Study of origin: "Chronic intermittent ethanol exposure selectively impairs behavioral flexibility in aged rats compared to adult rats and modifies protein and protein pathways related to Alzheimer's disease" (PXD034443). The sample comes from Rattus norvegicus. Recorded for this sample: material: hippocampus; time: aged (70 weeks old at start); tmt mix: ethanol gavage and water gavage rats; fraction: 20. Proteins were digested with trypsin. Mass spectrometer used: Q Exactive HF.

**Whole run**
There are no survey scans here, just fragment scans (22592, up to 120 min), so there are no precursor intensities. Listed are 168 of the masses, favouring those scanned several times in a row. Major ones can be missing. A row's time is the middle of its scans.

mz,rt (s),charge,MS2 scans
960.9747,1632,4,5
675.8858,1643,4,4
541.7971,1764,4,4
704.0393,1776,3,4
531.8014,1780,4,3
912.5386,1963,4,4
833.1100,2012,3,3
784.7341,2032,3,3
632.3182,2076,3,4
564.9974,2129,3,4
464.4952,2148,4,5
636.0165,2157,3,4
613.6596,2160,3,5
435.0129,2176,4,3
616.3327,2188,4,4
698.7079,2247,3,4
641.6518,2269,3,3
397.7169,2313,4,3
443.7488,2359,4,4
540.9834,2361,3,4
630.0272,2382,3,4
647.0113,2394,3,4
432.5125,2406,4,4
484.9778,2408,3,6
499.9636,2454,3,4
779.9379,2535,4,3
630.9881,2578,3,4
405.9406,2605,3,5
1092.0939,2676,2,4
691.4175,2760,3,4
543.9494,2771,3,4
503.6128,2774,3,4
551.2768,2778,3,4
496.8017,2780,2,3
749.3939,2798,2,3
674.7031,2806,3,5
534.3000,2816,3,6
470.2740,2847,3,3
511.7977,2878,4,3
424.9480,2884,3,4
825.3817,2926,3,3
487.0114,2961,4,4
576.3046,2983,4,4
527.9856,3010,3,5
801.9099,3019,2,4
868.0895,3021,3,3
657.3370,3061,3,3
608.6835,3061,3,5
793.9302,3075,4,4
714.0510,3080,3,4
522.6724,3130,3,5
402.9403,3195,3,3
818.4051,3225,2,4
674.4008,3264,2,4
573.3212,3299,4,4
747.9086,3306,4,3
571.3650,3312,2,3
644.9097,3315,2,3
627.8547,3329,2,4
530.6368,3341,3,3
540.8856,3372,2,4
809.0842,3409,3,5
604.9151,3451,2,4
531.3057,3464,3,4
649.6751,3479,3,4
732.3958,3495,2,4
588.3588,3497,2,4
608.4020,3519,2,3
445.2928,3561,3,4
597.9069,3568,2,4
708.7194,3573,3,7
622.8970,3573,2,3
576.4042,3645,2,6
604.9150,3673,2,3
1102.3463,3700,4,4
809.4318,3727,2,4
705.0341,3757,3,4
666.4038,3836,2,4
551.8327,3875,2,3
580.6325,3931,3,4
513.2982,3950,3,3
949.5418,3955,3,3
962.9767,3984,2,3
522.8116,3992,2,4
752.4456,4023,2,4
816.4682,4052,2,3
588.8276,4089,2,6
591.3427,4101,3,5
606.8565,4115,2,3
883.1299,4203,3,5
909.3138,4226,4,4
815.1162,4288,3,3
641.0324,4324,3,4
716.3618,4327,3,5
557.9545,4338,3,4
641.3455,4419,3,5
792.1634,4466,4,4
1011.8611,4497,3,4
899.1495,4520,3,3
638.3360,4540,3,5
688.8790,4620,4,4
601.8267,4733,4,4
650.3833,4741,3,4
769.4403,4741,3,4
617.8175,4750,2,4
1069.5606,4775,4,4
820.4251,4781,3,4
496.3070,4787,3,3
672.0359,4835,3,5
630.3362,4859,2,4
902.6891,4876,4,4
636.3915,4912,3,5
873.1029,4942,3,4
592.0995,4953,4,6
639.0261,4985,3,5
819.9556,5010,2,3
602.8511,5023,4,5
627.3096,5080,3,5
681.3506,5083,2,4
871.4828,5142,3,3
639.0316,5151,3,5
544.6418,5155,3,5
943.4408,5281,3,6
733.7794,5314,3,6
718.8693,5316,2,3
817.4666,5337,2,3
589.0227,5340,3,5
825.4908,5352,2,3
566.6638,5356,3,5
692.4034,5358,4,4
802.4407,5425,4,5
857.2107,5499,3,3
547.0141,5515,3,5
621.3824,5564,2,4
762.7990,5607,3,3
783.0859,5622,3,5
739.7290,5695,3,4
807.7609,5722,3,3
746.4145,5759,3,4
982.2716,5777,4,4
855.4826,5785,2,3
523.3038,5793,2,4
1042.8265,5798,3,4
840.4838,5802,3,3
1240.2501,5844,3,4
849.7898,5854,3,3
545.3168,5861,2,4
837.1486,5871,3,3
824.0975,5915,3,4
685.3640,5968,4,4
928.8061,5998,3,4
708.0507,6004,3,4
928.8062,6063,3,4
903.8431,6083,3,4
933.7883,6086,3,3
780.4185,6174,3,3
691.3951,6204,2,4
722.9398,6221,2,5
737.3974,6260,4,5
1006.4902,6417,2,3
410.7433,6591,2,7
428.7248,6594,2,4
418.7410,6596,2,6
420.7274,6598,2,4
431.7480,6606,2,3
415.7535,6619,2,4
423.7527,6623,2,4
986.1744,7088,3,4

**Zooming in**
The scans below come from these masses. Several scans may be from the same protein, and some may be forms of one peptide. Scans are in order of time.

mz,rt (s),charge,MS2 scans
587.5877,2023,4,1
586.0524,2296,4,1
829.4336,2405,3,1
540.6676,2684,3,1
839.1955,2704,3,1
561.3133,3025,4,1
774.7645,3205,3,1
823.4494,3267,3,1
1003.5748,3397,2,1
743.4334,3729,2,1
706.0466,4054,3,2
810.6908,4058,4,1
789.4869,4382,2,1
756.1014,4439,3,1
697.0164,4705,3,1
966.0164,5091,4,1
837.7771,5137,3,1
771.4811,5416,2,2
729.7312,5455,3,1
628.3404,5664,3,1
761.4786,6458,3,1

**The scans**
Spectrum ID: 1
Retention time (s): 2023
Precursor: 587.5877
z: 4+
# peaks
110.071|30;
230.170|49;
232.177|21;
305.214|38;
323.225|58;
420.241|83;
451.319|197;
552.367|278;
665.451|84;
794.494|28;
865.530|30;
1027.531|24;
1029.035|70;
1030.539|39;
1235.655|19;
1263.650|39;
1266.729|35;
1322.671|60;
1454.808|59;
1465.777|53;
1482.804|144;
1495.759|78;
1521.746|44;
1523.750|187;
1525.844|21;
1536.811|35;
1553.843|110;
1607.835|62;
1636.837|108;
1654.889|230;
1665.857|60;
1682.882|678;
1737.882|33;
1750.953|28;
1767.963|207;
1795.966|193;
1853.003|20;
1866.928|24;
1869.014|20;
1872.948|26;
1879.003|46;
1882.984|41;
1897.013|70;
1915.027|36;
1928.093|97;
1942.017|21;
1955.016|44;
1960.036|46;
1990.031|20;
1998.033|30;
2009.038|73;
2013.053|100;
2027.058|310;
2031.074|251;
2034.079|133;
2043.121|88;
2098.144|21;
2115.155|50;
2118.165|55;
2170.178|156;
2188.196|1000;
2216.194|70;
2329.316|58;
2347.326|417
Best match: (+304.21)-DK(+304.21)REESEAELTK(+304.21)
Probability correct: 0.99
From: Protein piccolo (Pclo, Q9JKS6)
Fragment matches: intact tag = 305.214; b1 = 420.241; y1 = 451.319; y2 = 552.367; y3 = 665.451; y4 = 794.494; y5 = 865.530; b5 = 1266.729; y9-17 = 1322.671; a7 = 1454.808; b7-17 = 1465.777; b7 = 1482.804; a8 = 1525.844; b8-17 = 1536.811; b8 = 1553.843; a9 = 1654.889; b9-17 = 1665.857; b9 = 1682.882; a10 = 1767.963; b10 = 1795.966; a11 = 1869.014; b11-18 = 1879.003; b11 = 1897.013; y11 = 1928.093; prec = 2347.326

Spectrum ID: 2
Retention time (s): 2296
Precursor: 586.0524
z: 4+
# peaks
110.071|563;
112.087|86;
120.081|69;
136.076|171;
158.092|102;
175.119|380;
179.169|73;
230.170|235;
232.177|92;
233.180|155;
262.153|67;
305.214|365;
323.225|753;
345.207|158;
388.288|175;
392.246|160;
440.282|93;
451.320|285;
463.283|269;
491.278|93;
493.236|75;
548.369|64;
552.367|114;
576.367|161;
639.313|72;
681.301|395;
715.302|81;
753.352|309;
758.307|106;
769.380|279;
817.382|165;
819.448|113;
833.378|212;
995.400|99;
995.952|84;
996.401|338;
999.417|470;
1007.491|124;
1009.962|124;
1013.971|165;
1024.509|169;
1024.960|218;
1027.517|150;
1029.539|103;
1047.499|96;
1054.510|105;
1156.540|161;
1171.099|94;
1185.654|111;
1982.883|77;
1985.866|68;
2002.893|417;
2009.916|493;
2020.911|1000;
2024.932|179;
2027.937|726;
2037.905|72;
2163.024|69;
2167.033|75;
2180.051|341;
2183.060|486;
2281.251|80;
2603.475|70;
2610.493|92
Best match: (+304.21)-SALQDEADK(+304.21)PYSSGSR + a sodium ion in place of a proton (+21.982 Da) (site open)
Probability correct: 0.90
From: Protein piccolo (Pclo, Q9JKS6)
Fragment matches: imm R-17 = 112.087; imm Y = 136.076; y1-17 = 158.092; y1 = 175.119; y2 = 262.153; intact tag = 305.214; b1 = 392.246; b2 = 463.283; y5 = 493.236; a3 = 548.369; b3 = 576.367; y7 = 753.352; b5 = 819.448; b8 = 1156.540; prec(2+) = 1171.099; y8 = 1185.654

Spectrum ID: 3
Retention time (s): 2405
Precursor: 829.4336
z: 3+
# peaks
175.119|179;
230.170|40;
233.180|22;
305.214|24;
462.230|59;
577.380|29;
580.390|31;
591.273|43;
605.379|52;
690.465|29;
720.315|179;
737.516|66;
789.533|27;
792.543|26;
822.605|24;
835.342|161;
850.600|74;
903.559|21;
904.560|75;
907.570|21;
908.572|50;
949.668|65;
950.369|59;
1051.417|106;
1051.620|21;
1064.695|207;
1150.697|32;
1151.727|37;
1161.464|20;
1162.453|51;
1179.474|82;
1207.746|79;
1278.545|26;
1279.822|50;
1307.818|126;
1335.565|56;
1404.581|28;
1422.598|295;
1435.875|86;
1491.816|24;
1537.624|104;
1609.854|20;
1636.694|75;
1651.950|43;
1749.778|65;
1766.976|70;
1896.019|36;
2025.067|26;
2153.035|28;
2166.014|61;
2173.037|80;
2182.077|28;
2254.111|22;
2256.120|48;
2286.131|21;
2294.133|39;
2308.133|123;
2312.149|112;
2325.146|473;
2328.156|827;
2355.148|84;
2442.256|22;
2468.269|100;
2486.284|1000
Best match: (+304.21)-K(+304.21)IVDSGVQTDDEETADR
Probability correct: 0.99
From: Protein piccolo (Pclo, Q9JKS6)
Fragment matches: y1 = 175.119; intact tag = 305.214; y4 = 462.230; y5 = 591.273; y6 = 720.315; b1 = 737.516; a2 = 822.605; y7 = 835.342; b2 = 850.600; b3 = 949.668; y8 = 950.369; y9 = 1051.417; b4 = 1064.695; b5 = 1151.727; y10-18 = 1161.464; y10-17 = 1162.453; y10 = 1179.474; y11 = 1278.545; a7 = 1279.822; b7 = 1307.818; y12 = 1335.565; y13-18 = 1404.581; y13 = 1422.598; b8 = 1435.875; y14 = 1537.624; y15 = 1636.694; b10 = 1651.950; y16 = 1749.778; b11 = 1766.976; b12 = 1896.019; b13 = 2025.067; prec = 2486.284

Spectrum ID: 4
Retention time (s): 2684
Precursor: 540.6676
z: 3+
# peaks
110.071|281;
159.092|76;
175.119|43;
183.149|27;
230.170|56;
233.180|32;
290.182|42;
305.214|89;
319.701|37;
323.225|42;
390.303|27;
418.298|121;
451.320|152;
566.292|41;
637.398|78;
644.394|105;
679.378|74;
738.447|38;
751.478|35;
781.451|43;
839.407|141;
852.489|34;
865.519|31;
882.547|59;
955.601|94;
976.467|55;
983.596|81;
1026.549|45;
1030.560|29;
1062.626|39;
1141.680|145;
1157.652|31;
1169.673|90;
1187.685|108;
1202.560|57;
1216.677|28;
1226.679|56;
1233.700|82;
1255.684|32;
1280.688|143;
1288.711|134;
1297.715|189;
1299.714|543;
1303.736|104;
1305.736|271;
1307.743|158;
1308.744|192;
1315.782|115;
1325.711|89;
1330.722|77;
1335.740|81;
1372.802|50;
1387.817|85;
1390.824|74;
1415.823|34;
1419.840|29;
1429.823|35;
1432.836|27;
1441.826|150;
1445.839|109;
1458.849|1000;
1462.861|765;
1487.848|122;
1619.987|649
Best match: (+304.21)-PRPLNTWK(+304.21)
Probability correct: 0.85
From: RNA-binding protein 14 (Rbm14, M0R9Q1)
Fragment matches: imm W = 159.092; intact tag = 305.214; b3-17(2+) = 319.701; y1 = 451.320; y2 = 637.398; y3 = 738.447; b4-17 = 751.478; y4 = 852.489; b5-17 = 865.519; b5 = 882.547; a6 = 955.601; b6 = 983.596; y6 = 1062.626; a7 = 1141.680; b7 = 1169.673; prec = 1619.987

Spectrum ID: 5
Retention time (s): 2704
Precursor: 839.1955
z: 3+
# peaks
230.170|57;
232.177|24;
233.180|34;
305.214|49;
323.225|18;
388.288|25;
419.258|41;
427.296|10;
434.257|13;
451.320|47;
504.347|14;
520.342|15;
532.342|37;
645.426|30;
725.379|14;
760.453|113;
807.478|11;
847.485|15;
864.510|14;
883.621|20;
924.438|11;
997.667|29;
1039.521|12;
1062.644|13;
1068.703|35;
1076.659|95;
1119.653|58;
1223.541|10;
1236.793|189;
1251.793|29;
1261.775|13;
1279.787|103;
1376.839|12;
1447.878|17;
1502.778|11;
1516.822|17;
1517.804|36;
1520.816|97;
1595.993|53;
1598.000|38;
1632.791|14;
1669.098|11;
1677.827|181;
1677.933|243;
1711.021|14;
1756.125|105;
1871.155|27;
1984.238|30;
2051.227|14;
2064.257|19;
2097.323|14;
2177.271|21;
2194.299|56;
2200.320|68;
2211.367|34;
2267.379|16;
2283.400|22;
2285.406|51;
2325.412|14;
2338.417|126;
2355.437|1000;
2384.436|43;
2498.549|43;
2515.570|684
Best match: (+304.21)-NILDSK(+304.21)PAANK(+304.21)K(+304.21)
Probability correct: 0.99
From: Coronin (Coro1c, A6J220)
Fragment matches: intact tag = 305.214; b1 = 419.258; y1 = 451.320; a2 = 504.347; b2 = 532.342; b3 = 645.426; b4 = 760.453; b5 = 847.485; y2 = 883.621; y3 = 997.667; y4 = 1068.703; y6 = 1236.793; a6 = 1251.793; b6-18 = 1261.775; b6 = 1279.787; b7 = 1376.839; b8 = 1447.878; y7 = 1669.098; y8 = 1756.125; y9 = 1871.155; y10 = 1984.238; y11 = 2097.323; prec = 2515.570

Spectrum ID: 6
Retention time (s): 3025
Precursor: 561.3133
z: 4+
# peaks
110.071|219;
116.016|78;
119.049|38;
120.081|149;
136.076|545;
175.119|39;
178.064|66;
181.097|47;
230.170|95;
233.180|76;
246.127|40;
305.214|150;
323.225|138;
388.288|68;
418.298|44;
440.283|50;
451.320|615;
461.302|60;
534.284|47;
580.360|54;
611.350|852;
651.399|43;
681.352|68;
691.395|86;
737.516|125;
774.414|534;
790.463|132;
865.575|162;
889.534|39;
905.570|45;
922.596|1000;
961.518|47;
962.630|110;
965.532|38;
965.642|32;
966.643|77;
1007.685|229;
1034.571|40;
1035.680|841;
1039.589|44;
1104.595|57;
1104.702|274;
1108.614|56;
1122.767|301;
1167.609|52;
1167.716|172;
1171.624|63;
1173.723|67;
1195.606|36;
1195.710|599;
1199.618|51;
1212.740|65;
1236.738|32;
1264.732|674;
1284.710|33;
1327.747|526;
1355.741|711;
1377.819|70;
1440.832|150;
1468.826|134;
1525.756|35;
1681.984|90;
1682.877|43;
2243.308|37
Best match: (+304.21)-K(+304.21)QGLC(+57.02)C(+57.02)IYC(+57.02)K(+304.21)
Probability correct: 0.99
From: Diacylglycerol kinase gamma (Dgkg, P49620)
Fragment matches: imm Y = 136.076; intact tag = 305.214; y1 = 451.320; y2 = 611.350; b1 = 737.516; y3 = 774.414; b2 = 865.575; b3-17 = 905.570; b3 = 922.596; a4 = 1007.685; b4 = 1035.680; a5 = 1167.716; b5 = 1195.710; a6 = 1327.747; b6 = 1355.741; a7 = 1440.832; b7 = 1468.826

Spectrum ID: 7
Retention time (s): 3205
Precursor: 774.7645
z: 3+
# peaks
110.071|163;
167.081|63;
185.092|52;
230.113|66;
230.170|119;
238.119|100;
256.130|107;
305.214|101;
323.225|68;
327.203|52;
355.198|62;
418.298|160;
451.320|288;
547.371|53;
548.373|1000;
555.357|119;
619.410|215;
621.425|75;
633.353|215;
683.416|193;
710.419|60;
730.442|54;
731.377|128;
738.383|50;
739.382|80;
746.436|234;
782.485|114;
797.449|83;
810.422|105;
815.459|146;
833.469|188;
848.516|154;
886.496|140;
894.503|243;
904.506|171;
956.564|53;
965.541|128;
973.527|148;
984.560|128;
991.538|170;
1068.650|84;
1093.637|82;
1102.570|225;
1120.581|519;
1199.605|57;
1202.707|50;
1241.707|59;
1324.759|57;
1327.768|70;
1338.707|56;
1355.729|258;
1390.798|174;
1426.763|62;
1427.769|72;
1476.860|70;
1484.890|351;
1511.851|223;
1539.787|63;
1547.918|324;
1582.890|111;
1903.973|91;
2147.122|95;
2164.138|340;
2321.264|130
Best match: (+304.21)-AEQLSASEPSAVTQAPK(+304.21)
Probability correct: 0.99
From: Poly(ADP-ribose) glycohydrolase (Parg, Q9QYM2)
Fragment matches: int(PS-18) = 167.081; int(PS) = 185.092; int(TQ) = 230.113; int(PSA-18) = 238.119; int(PSA) = 256.130; intact tag = 305.214; int(PSAV) = 355.198; y1 = 451.320; y2 = 548.373; y3 = 619.410; b3 = 633.353; y4-17 = 730.442; b4 = 746.436; b5-18 = 815.459; b5 = 833.469; y5 = 848.516; b6-18 = 886.496; b6 = 904.506; b7-18 = 973.527; b7 = 991.538; b8-18 = 1102.570; b8 = 1120.581; y9 = 1202.707

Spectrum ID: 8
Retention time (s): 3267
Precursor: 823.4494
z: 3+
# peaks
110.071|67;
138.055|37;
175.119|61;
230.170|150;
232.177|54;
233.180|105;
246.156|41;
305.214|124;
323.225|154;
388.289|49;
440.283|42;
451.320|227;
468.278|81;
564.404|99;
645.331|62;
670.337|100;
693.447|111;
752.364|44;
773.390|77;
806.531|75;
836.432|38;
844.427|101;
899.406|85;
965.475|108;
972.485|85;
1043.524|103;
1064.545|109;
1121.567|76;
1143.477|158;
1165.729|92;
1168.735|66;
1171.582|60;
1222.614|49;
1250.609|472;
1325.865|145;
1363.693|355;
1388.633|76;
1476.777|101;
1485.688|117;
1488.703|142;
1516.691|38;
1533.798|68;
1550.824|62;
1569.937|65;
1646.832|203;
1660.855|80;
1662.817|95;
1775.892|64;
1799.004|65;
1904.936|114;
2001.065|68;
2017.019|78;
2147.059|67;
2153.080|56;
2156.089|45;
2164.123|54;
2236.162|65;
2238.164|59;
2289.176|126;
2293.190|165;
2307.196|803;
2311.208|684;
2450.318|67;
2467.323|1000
Best match: (+304.21)-YSDNDEDSK(+304.21)IELK(+304.21)
Probability correct: 0.99
From: Lamina-associated polypeptide 2, isoform beta (Tmpo, Q62733)
Fragment matches: intact tag = 305.214; a1 = 440.283; y1 = 451.320; b1 = 468.278; y2 = 564.404; b3 = 670.337; y3 = 693.447; y4 = 806.531; b5 = 899.406; b7 = 1143.477; y6 = 1325.865; y8 = 1569.937; b9 = 1662.817; b10 = 1775.892; y10 = 1799.004; b11 = 1904.936; y12 = 2001.065

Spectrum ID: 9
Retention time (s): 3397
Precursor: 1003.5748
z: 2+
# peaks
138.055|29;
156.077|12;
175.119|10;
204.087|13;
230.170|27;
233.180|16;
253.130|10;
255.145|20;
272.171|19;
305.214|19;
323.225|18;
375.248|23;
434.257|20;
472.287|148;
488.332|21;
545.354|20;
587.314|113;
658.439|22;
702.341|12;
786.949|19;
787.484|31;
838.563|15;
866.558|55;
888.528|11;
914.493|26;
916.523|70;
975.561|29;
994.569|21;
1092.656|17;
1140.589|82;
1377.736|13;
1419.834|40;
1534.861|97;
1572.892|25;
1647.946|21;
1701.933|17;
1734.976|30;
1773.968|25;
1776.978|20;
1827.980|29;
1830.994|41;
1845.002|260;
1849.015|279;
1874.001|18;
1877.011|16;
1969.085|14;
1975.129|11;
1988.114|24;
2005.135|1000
Best match: (+304.21)-EK(+304.21)PELVDDLSPR
Probability correct: 0.99
From: Protein piccolo (Pclo, Q9JKS6)
Fragment matches: y1 = 175.119; y2-17 = 255.145; y2 = 272.171; intact tag = 305.214; b1 = 434.257; y4 = 472.287; y5 = 587.314; y6 = 702.341; y11(2+) = 786.949; a2 = 838.563; b2 = 866.558; y8 = 914.493; b11(2+) = 916.523; prec-18(2+) = 994.569; b4 = 1092.656; y10 = 1140.589; b7 = 1419.834; b8 = 1534.861; y11 = 1572.892; b9 = 1647.946; b10 = 1734.976

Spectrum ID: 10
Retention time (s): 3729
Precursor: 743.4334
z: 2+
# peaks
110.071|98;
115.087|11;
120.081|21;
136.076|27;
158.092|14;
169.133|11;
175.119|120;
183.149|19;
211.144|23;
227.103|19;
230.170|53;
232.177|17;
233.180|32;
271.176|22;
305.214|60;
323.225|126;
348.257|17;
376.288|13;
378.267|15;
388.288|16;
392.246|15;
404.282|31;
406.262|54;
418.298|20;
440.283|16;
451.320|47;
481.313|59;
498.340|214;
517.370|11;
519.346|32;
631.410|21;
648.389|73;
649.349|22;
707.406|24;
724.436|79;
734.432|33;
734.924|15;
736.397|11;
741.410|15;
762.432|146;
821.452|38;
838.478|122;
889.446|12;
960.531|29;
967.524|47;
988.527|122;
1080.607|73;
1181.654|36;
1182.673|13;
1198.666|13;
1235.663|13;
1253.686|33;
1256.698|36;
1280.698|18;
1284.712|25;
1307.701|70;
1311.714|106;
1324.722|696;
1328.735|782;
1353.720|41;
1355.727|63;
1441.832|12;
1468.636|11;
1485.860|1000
Best match: (+304.21)-TLENPEPLLR
Probability correct: 0.99
From: TRPM8 channel-associated factor 1 (Tcaf1, D3Z8A4)
Fragment matches: y1-17 = 158.092; y1 = 175.119; y2-17 = 271.176; intact tag = 305.214; a1 = 378.267; b1 = 406.262; y4-17 = 481.313; y4 = 498.340; b2 = 519.346; b3 = 648.389; y6-17 = 707.406; y6 = 724.436; prec-18(2+) = 734.432; prec-17(2+) = 734.924; b4 = 762.432; y7-17 = 821.452; y7 = 838.478; a6 = 960.531; y8 = 967.524; b6 = 988.527; y9 = 1080.607; b8 = 1198.666; prec = 1485.860

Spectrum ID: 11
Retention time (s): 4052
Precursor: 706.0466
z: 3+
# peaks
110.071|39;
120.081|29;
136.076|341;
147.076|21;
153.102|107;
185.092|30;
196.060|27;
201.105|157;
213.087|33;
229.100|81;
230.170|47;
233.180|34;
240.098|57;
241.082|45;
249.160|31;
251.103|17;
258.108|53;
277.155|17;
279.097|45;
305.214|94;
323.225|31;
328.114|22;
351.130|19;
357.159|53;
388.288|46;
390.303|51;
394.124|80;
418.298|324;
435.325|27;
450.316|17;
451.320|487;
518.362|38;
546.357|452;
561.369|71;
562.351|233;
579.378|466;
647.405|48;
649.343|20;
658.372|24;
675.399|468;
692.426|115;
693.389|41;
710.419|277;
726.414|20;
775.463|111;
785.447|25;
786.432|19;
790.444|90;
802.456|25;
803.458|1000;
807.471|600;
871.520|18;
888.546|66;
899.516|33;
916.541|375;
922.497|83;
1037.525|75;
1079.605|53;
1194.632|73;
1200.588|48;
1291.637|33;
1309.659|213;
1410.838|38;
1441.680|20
Best match: (+304.21)-LQEQIYDDPMQK(+304.21)
Probability correct: 0.99
From: Protein piccolo (Pclo, Q9JKS6)
Fragment matches: imm Y = 136.076; int(DP-28) = 185.092; int(PM-28) = 201.105; int(DP) = 213.087; int(PM) = 229.100; int(QE-18) = 240.098; int(IY-28) = 249.160; int(YD-28) = 251.103; int(QE) = 258.108; int(IY) = 277.155; int(YD) = 279.097; intact tag = 305.214; int(DDP) = 328.114; int(PMQ) = 357.159; a1 = 390.303; int(YDD) = 394.124; b1 = 418.298; y1 = 451.320; a2 = 518.362; b2 = 546.357; y2-18 = 561.369; y2-17 = 562.351; y2 = 579.378; a3 = 647.405; b3-17 = 658.372; b3 = 675.399; y3-17 = 693.389; y3 = 710.419; a4 = 775.463; b4-18 = 785.447; b4-17 = 786.432; y4-17 = 790.444; b4 = 803.458; y4 = 807.471; a5 = 888.546; b5-17 = 899.516; b5 = 916.541; y5 = 922.497; y6 = 1037.525; b6 = 1079.605; b7 = 1194.632; y7 = 1200.588; b8-18 = 1291.637; b8 = 1309.659

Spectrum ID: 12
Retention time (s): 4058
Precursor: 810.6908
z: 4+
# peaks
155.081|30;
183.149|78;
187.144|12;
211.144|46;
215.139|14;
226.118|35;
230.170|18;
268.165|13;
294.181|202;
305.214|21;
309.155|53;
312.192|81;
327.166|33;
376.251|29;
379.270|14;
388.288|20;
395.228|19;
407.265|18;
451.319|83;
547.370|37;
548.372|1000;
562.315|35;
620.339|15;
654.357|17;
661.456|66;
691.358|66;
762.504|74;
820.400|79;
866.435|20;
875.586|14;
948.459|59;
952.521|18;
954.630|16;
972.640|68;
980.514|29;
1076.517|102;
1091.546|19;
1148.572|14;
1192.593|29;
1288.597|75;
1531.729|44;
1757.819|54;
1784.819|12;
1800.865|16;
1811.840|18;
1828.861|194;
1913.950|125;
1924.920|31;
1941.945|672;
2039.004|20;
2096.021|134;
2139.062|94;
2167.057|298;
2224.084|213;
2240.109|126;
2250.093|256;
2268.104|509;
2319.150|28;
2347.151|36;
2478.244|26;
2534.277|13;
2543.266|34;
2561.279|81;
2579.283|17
Best match: (+304.21)-AGEEEQQPDSRPEALPGATPLTLPK(+304.21)
Probability correct: 0.99
From: Protein piccolo (Pclo, Q9JKS6)
Fragment matches: int(PG) = 155.081; int(LP-28) = 183.149; int(LT-28) = 187.144; int(LP) = 211.144; int(LT) = 215.139; int(QP) = 226.118; int(LPG) = 268.165; int(TPL-18) = 294.181; intact tag = 305.214; int(TPL) = 312.192; int(PGAT) = 327.166; b1 = 376.251; y1 = 451.319; y2 = 548.372; b3 = 562.315; y3 = 661.456; b4 = 691.358; y4 = 762.504; b5 = 820.400; y5 = 875.586; b6 = 948.459; y6-18 = 954.630; y6 = 972.640; b7 = 1076.517; b9 = 1288.597; b11 = 1531.729; b13 = 1757.819; a14 = 1800.865; b14-17 = 1811.840; b14 = 1828.861; a15 = 1913.950; b15-17 = 1924.920; b15 = 1941.945; b16 = 2039.004; b17 = 2096.021; a18 = 2139.062; b18 = 2167.057; a19 = 2240.109; b19-18 = 2250.093; b19 = 2268.104; b20-18 = 2347.151; b21 = 2478.244; b22-18 = 2561.279; b22 = 2579.283

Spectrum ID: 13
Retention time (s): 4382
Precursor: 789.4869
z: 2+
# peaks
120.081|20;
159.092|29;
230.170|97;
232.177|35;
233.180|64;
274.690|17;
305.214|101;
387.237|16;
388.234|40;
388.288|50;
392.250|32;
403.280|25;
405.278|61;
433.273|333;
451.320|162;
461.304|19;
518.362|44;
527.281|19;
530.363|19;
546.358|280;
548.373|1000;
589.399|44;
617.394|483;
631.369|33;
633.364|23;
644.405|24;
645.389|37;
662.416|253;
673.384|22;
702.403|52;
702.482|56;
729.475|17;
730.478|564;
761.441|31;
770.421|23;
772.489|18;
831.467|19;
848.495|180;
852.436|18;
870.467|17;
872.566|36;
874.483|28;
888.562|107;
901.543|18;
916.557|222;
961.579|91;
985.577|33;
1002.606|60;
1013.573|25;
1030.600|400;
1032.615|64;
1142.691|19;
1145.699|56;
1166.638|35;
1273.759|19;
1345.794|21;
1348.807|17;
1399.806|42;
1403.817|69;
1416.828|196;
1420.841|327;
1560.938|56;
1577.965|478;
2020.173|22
Best match: (+304.21)-QLALWNPK(+304.21)
Probability correct: 0.99
From: Coronin (Coro1c, A6J220)
Fragment matches: imm W = 159.092; intact tag = 305.214; a1 = 405.278; b1 = 433.273; y1 = 451.320; a2 = 518.362; y2-18 = 530.363; b2 = 546.358; y2 = 548.373; a3 = 589.399; b3 = 617.394; y3-18 = 644.405; y3-17 = 645.389; y3 = 662.416; a4 = 702.482; b4 = 730.478; y4-17 = 831.467; y4 = 848.495; a5 = 888.562; b5 = 916.557; y5 = 961.579; a6 = 1002.606; b6-17 = 1013.573; b6 = 1030.600; y6 = 1032.615; y7 = 1145.699; prec = 1577.965

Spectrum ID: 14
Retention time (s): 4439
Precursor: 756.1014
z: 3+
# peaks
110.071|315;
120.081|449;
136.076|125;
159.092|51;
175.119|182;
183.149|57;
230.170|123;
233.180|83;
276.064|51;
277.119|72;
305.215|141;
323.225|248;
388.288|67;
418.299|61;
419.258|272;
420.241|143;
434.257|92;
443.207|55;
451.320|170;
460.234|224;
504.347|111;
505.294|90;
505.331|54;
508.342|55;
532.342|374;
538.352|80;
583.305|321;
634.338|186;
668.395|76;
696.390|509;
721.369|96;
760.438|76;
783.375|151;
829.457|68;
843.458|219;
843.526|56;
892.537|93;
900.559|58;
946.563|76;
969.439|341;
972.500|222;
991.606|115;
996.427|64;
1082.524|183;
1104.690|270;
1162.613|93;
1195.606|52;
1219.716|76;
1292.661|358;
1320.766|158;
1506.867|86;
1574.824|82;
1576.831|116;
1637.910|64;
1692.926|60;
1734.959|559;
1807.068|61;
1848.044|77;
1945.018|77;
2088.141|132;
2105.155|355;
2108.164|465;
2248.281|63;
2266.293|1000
Best match: (+304.21)-NIPMSVTDIVK(+304.21)PGMR
Probability correct: 0.99
From: DnaJ (Hsp40) homolog, subfamily B, member 4 (Dnajb4, A0A9K3Y755)
Fragment matches: y1 = 175.119; intact tag = 305.215; b1 = 419.258; y4-17 = 443.207; y4 = 460.234; a2 = 504.347; b2 = 532.342; b4 = 760.438; b5-18 = 829.457; y5 = 892.537; y6 = 991.606; y7 = 1104.690; b8 = 1162.613; y8 = 1219.716; y9 = 1320.766; y11 = 1506.867; y12 = 1637.910; y13 = 1734.959; b11 = 1807.068; y14 = 1848.044; prec = 2266.293

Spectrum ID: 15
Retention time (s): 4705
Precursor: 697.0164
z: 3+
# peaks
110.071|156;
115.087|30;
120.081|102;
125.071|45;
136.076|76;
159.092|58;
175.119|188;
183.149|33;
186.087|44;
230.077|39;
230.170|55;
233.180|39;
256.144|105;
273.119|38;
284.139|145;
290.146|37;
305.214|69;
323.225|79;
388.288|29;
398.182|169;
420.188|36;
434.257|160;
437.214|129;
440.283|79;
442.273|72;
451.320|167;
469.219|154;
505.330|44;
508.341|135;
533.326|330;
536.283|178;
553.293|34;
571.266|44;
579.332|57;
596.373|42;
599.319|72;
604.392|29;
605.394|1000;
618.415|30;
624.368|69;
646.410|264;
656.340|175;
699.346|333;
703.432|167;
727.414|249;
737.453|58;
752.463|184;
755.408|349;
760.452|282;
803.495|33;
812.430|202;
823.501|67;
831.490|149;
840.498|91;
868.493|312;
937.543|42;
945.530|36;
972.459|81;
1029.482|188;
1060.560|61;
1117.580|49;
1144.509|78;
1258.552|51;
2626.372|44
Best match: (+304.21)-EVLGGANDGC(+57.02)LYVFDR
Probability correct: 0.99
From: DDB1- and CUL4-associated factor 11 (Dcaf11, Q5M9G8)
Fragment matches: imm F = 120.081; imm Y = 136.076; y1 = 175.119; int(AN) = 186.087; int(ND) = 230.077; y2-17 = 273.119; y2 = 290.146; intact tag = 305.214; y3-17 = 420.188; b1 = 434.257; y3 = 437.214; a2 = 505.330; b2 = 533.326; y4 = 536.283; a3 = 618.415; b3 = 646.410; y5 = 699.346; b4 = 703.432; b5 = 760.452; a6 = 803.495; y6 = 812.430; b6 = 831.490; b7 = 945.530; y7 = 972.459; y8 = 1029.482; b8 = 1060.560; b9 = 1117.580; y9 = 1144.509; y10 = 1258.552

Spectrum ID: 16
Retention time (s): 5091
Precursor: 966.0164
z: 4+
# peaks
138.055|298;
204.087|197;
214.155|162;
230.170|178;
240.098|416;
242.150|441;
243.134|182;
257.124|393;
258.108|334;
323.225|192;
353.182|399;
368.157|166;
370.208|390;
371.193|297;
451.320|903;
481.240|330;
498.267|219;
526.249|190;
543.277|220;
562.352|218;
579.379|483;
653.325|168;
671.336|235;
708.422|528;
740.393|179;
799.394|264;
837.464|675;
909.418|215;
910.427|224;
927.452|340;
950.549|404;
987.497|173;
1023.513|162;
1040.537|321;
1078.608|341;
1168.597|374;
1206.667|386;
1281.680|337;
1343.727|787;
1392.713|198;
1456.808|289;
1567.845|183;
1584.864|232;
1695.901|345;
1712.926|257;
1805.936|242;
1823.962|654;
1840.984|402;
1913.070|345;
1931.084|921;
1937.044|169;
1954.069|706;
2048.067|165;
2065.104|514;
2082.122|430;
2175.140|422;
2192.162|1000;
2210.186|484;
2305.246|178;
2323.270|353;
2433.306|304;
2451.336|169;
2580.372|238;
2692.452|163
Best match: QETLAQQQLQLEQIQQLQQQLHQQLEEQK(+304.21)
Probability correct: 0.98
From: Protein piccolo (Pclo, Q9JKS6)
Fragment matches: int(QL-28) = 214.155; b2-18 = 240.098; int(QL) = 242.150; int(LE) = 243.134; int(QQ) = 257.124; b2 = 258.108; int(QLE-18) = 353.182; int(QQL) = 370.208; int(QLE) = 371.193; y1 = 451.320; int(QQQL) = 498.267; b5-17 = 526.249; b5 = 543.277; y2-17 = 562.352; y2 = 579.379; b6-18 = 653.325; b6 = 671.336; y3 = 708.422; b7 = 799.394; y4 = 837.464; b8-17 = 910.427; b8 = 927.452; y5 = 950.549; b9-17 = 1023.513; b9 = 1040.537; y6 = 1078.608; b10 = 1168.597; y7 = 1206.667; b11 = 1281.680; y8 = 1343.727; b12-18 = 1392.713; y9 = 1456.808; y10-17 = 1567.845; y10 = 1584.864; y11-17 = 1695.901; y11 = 1712.926; y12-17 = 1823.962; y12 = 1840.984; y13-17 = 1937.044; y13 = 1954.069; y14-17 = 2065.104; y14 = 2082.122; y15-18 = 2192.162; y15 = 2210.186; y16-18 = 2305.246; y16 = 2323.270; y17-18 = 2433.306; y17 = 2451.336; y18 = 2580.372

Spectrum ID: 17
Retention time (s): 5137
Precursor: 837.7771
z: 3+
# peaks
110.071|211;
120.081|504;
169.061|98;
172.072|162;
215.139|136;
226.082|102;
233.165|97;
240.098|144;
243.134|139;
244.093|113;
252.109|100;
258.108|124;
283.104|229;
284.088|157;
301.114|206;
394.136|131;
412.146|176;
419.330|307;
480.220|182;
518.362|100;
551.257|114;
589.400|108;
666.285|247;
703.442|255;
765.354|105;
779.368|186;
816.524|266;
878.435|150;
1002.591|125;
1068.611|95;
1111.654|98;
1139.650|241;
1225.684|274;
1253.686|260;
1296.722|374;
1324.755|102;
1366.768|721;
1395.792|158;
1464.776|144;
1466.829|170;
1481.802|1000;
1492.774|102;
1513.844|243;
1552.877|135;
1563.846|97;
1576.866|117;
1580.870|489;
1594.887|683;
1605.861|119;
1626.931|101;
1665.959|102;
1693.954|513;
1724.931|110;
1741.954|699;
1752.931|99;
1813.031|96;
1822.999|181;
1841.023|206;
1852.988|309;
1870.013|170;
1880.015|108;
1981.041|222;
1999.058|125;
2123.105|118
Best match: none found

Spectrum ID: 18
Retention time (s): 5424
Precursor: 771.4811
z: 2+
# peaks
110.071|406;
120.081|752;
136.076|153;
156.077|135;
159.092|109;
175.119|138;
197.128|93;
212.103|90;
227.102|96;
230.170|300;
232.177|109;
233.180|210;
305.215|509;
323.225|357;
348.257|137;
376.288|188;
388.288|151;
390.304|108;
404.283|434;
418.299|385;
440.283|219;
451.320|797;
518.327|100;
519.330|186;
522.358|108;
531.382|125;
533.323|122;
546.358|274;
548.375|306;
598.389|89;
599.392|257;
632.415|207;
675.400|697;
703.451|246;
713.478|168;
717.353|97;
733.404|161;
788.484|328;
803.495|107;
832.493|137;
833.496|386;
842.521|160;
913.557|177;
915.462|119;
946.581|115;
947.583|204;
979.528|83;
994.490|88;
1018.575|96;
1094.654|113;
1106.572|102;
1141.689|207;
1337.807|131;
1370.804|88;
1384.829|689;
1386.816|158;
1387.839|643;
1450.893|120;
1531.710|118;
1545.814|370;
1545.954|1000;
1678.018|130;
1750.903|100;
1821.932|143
Best match: no confident match

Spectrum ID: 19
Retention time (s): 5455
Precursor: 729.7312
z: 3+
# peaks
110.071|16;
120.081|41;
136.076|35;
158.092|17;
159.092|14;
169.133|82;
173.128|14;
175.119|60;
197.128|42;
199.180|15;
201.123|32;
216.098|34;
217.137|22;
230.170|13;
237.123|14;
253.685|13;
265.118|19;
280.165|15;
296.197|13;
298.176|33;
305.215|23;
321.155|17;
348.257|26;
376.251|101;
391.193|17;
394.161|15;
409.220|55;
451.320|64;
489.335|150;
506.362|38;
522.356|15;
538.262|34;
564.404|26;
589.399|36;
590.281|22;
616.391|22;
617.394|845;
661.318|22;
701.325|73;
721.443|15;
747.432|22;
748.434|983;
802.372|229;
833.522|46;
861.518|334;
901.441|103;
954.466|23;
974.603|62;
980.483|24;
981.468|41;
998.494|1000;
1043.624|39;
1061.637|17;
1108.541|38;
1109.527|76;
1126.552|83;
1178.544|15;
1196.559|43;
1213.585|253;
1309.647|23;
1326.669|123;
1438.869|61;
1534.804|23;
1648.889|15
Best match: (+304.21)-ALQMILSQPVTYEAYR
Probability correct: 0.99
From: Bcl2-like 13 (Bcl2l13, A0A8I6ABQ2)
Fragment matches: imm Y = 136.076; y1-17 = 158.092; int(PV-28) = 169.133; int(LS-28) = 173.128; y1 = 175.119; int(PV) = 197.128; int(LS) = 201.123; int(SQ) = 216.098; int(TY-28) = 237.123; int(TY) = 265.118; int(PVT-18) = 280.165; int(PVT) = 298.176; intact tag = 305.215; y2-17 = 321.155; a1 = 348.257; b1 = 376.251; int(TYE) = 394.161; y3 = 409.220; b2 = 489.335; y4 = 538.262; a3 = 589.399; int(PVTYE) = 590.281; b3 = 617.394; int(PVTYEA) = 661.318; y5 = 701.325; b4 = 748.434; y6 = 802.372; a5 = 833.522; b5 = 861.518; y7 = 901.441; b6 = 974.603; y8-18 = 980.483; y8-17 = 981.468; y8 = 998.494; b7-18 = 1043.624; b7 = 1061.637; y9-18 = 1108.541; y9-17 = 1109.527; y9 = 1126.552; y10-17 = 1196.559; y10 = 1213.585; y11-17 = 1309.647; y11 = 1326.669

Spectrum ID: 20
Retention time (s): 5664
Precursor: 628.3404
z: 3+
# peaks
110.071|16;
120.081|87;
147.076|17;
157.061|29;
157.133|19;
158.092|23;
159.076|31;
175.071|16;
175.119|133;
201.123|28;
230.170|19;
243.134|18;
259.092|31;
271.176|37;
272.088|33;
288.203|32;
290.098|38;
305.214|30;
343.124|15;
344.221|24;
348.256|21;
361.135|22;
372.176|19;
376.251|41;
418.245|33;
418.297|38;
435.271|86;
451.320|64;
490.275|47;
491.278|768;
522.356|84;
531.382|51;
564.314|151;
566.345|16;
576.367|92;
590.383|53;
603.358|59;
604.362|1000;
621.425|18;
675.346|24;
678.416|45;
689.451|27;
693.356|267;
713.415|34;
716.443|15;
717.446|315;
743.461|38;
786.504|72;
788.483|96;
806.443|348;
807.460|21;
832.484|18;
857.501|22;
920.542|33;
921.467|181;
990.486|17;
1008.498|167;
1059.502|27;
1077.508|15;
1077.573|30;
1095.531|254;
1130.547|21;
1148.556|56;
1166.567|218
Best match: (+304.21)-ADIIASSDIEEFLR
Probability correct: 0.99
From: Tyrosine-protein kinase receptor TYRO3 (Tyro3, P55146)
Fragment matches: imm F = 120.081; int(SS-28) = 147.076; int(SS-18) = 157.061; y1-17 = 158.092; int(AS) = 159.076; int(SS) = 175.071; y1 = 175.119; int(IE) = 243.134; int(EE) = 259.092; y2-17 = 271.176; int(SSD-18) = 272.088; y2 = 288.203; int(SSD) = 290.098; intact tag = 305.214; a1 = 348.256; int(ASSD) = 361.135; int(IEE) = 372.176; b1 = 376.251; y3-17 = 418.245; y3 = 435.271; b2 = 491.278; y4 = 564.314; a3 = 576.367; b3 = 604.362; y5-18 = 675.346; a4 = 689.451; y5 = 693.356; b4 = 717.446; b5 = 788.483; y6 = 806.443; b6-18 = 857.501; y7 = 921.467; y8-18 = 990.486; y8 = 1008.498; b8 = 1077.573; y9 = 1095.531; y10-18 = 1148.556; y10 = 1166.567

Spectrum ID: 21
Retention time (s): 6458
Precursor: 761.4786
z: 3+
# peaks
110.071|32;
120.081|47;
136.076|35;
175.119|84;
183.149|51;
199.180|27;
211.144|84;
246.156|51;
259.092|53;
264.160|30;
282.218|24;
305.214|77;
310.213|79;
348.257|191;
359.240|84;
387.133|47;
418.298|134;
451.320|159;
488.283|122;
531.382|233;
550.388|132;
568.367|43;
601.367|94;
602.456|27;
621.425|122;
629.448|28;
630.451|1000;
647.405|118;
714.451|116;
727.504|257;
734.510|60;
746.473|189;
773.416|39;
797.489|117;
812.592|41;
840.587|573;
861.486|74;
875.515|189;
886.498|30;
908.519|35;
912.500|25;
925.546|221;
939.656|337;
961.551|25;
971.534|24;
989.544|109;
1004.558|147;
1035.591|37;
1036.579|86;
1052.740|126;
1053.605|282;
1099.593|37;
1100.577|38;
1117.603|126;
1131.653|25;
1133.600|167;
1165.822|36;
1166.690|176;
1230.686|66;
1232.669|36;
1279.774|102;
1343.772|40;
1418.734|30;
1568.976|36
Best match: (+304.21)-ILVPLVLLQQM(+15.99)LLELAR
Probability correct: 0.99
From: Bcl2-like 13 (Bcl2l13, A0A8I6ABQ2)
Fragment matches: y1 = 175.119; int(PL-28) = 183.149; int(PL) = 211.144; y2 = 246.156; intact tag = 305.214; int(LVP) = 310.213; y3 = 359.240; b1 = 418.298; y4 = 488.283; b2 = 531.382; y5 = 601.367; a3 = 602.456; b3 = 630.451; y6 = 714.451; b4 = 727.504; y7-64 = 797.489; a5 = 812.592; b5 = 840.587; y7 = 861.486; y8-64 = 925.546; b6 = 939.656; y8-18 = 971.534; y8 = 989.544; b7 = 1052.740; y9-64 = 1053.605; y9-18 = 1099.593; y9-17 = 1100.577; y9 = 1117.603; b8 = 1165.822; y10-64 = 1166.690; y10 = 1230.686; y11-64 = 1279.774; y11 = 1343.772; b11 = 1568.976

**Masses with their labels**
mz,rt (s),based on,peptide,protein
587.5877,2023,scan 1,(+304.21)-DK(+304.21)REESEAELTK(+304.21),Pclo
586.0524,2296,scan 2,(+304.21)-SALQDEADK(+304.21)PYSSGSR + a sodium ion in place of a proton (+21.982 Da) (site open),Pclo
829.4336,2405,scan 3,(+304.21)-K(+304.21)IVDSGVQTDDEETADR,Pclo
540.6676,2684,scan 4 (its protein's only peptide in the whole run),(+304.21)-PRPLNTWK(+304.21),Rbm14 (rests on one peptide)
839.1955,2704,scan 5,(+304.21)-NILDSK(+304.21)PAANK(+304.21)K(+304.21),Coro1c
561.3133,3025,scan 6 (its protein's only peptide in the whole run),(+304.21)-K(+304.21)QGLC(+57.02)C(+57.02)IYC(+57.02)K(+304.21),Dgkg (rests on one peptide)
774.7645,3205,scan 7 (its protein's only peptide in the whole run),(+304.21)-AEQLSASEPSAVTQAPK(+304.21),Parg (rests on one peptide)
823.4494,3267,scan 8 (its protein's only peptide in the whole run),(+304.21)-YSDNDEDSK(+304.21)IELK(+304.21),Tmpo (rests on one peptide)
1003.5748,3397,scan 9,(+304.21)-EK(+304.21)PELVDDLSPR,Pclo
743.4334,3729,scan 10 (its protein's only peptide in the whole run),(+304.21)-TLENPEPLLR,Tcaf1 (rests on one peptide)
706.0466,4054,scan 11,(+304.21)-LQEQIYDDPMQK(+304.21),Pclo
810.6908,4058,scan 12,(+304.21)-AGEEEQQPDSRPEALPGATPLTLPK(+304.21),Pclo
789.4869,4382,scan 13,(+304.21)-QLALWNPK(+304.21),Coro1c
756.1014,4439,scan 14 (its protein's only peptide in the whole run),(+304.21)-NIPMSVTDIVK(+304.21)PGMR,Dnajb4 (rests on one peptide)
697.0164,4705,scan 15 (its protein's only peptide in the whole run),(+304.21)-EVLGGANDGC(+57.02)LYVFDR,Dcaf11 (rests on one peptide)
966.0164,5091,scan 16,QETLAQQQLQLEQIQQLQQQLHQQLEEQK(+304.21),Pclo
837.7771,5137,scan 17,unknown,-
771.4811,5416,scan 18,unknown,-
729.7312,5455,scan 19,(+304.21)-ALQMILSQPVTYEAYR,Bcl2l13
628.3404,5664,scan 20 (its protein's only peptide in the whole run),(+304.21)-ADIIASSDIEEFLR,Tyro3 (rests on one peptide)
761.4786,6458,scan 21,(+304.21)-ILVPLVLLQQM(+15.99)LLELAR,Bcl2l13

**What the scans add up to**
- Scans 1, 2, 3, 9, 11, 12 and 16: 7 peptides of Protein piccolo (Pclo, Q9JKS6). These scans cover residues 1234-1258, 1442-1453, 1942-1953, 2267-2278, 3228-3256, 3384-3400 and 4219-4234 of its 5085 residues.
- Scans 5 and 13: 2 peptides of Coronin (Coro1c, A6J220). These scans cover residues 244-251 and 408-419 of its 474 residues.
- Scans 19 and 21: 2 peptides of Bcl2-like 13 (Bcl2l13, A0A8I6ABQ2). These scans cover residues 122-137 and 153-169 of its 444 residues.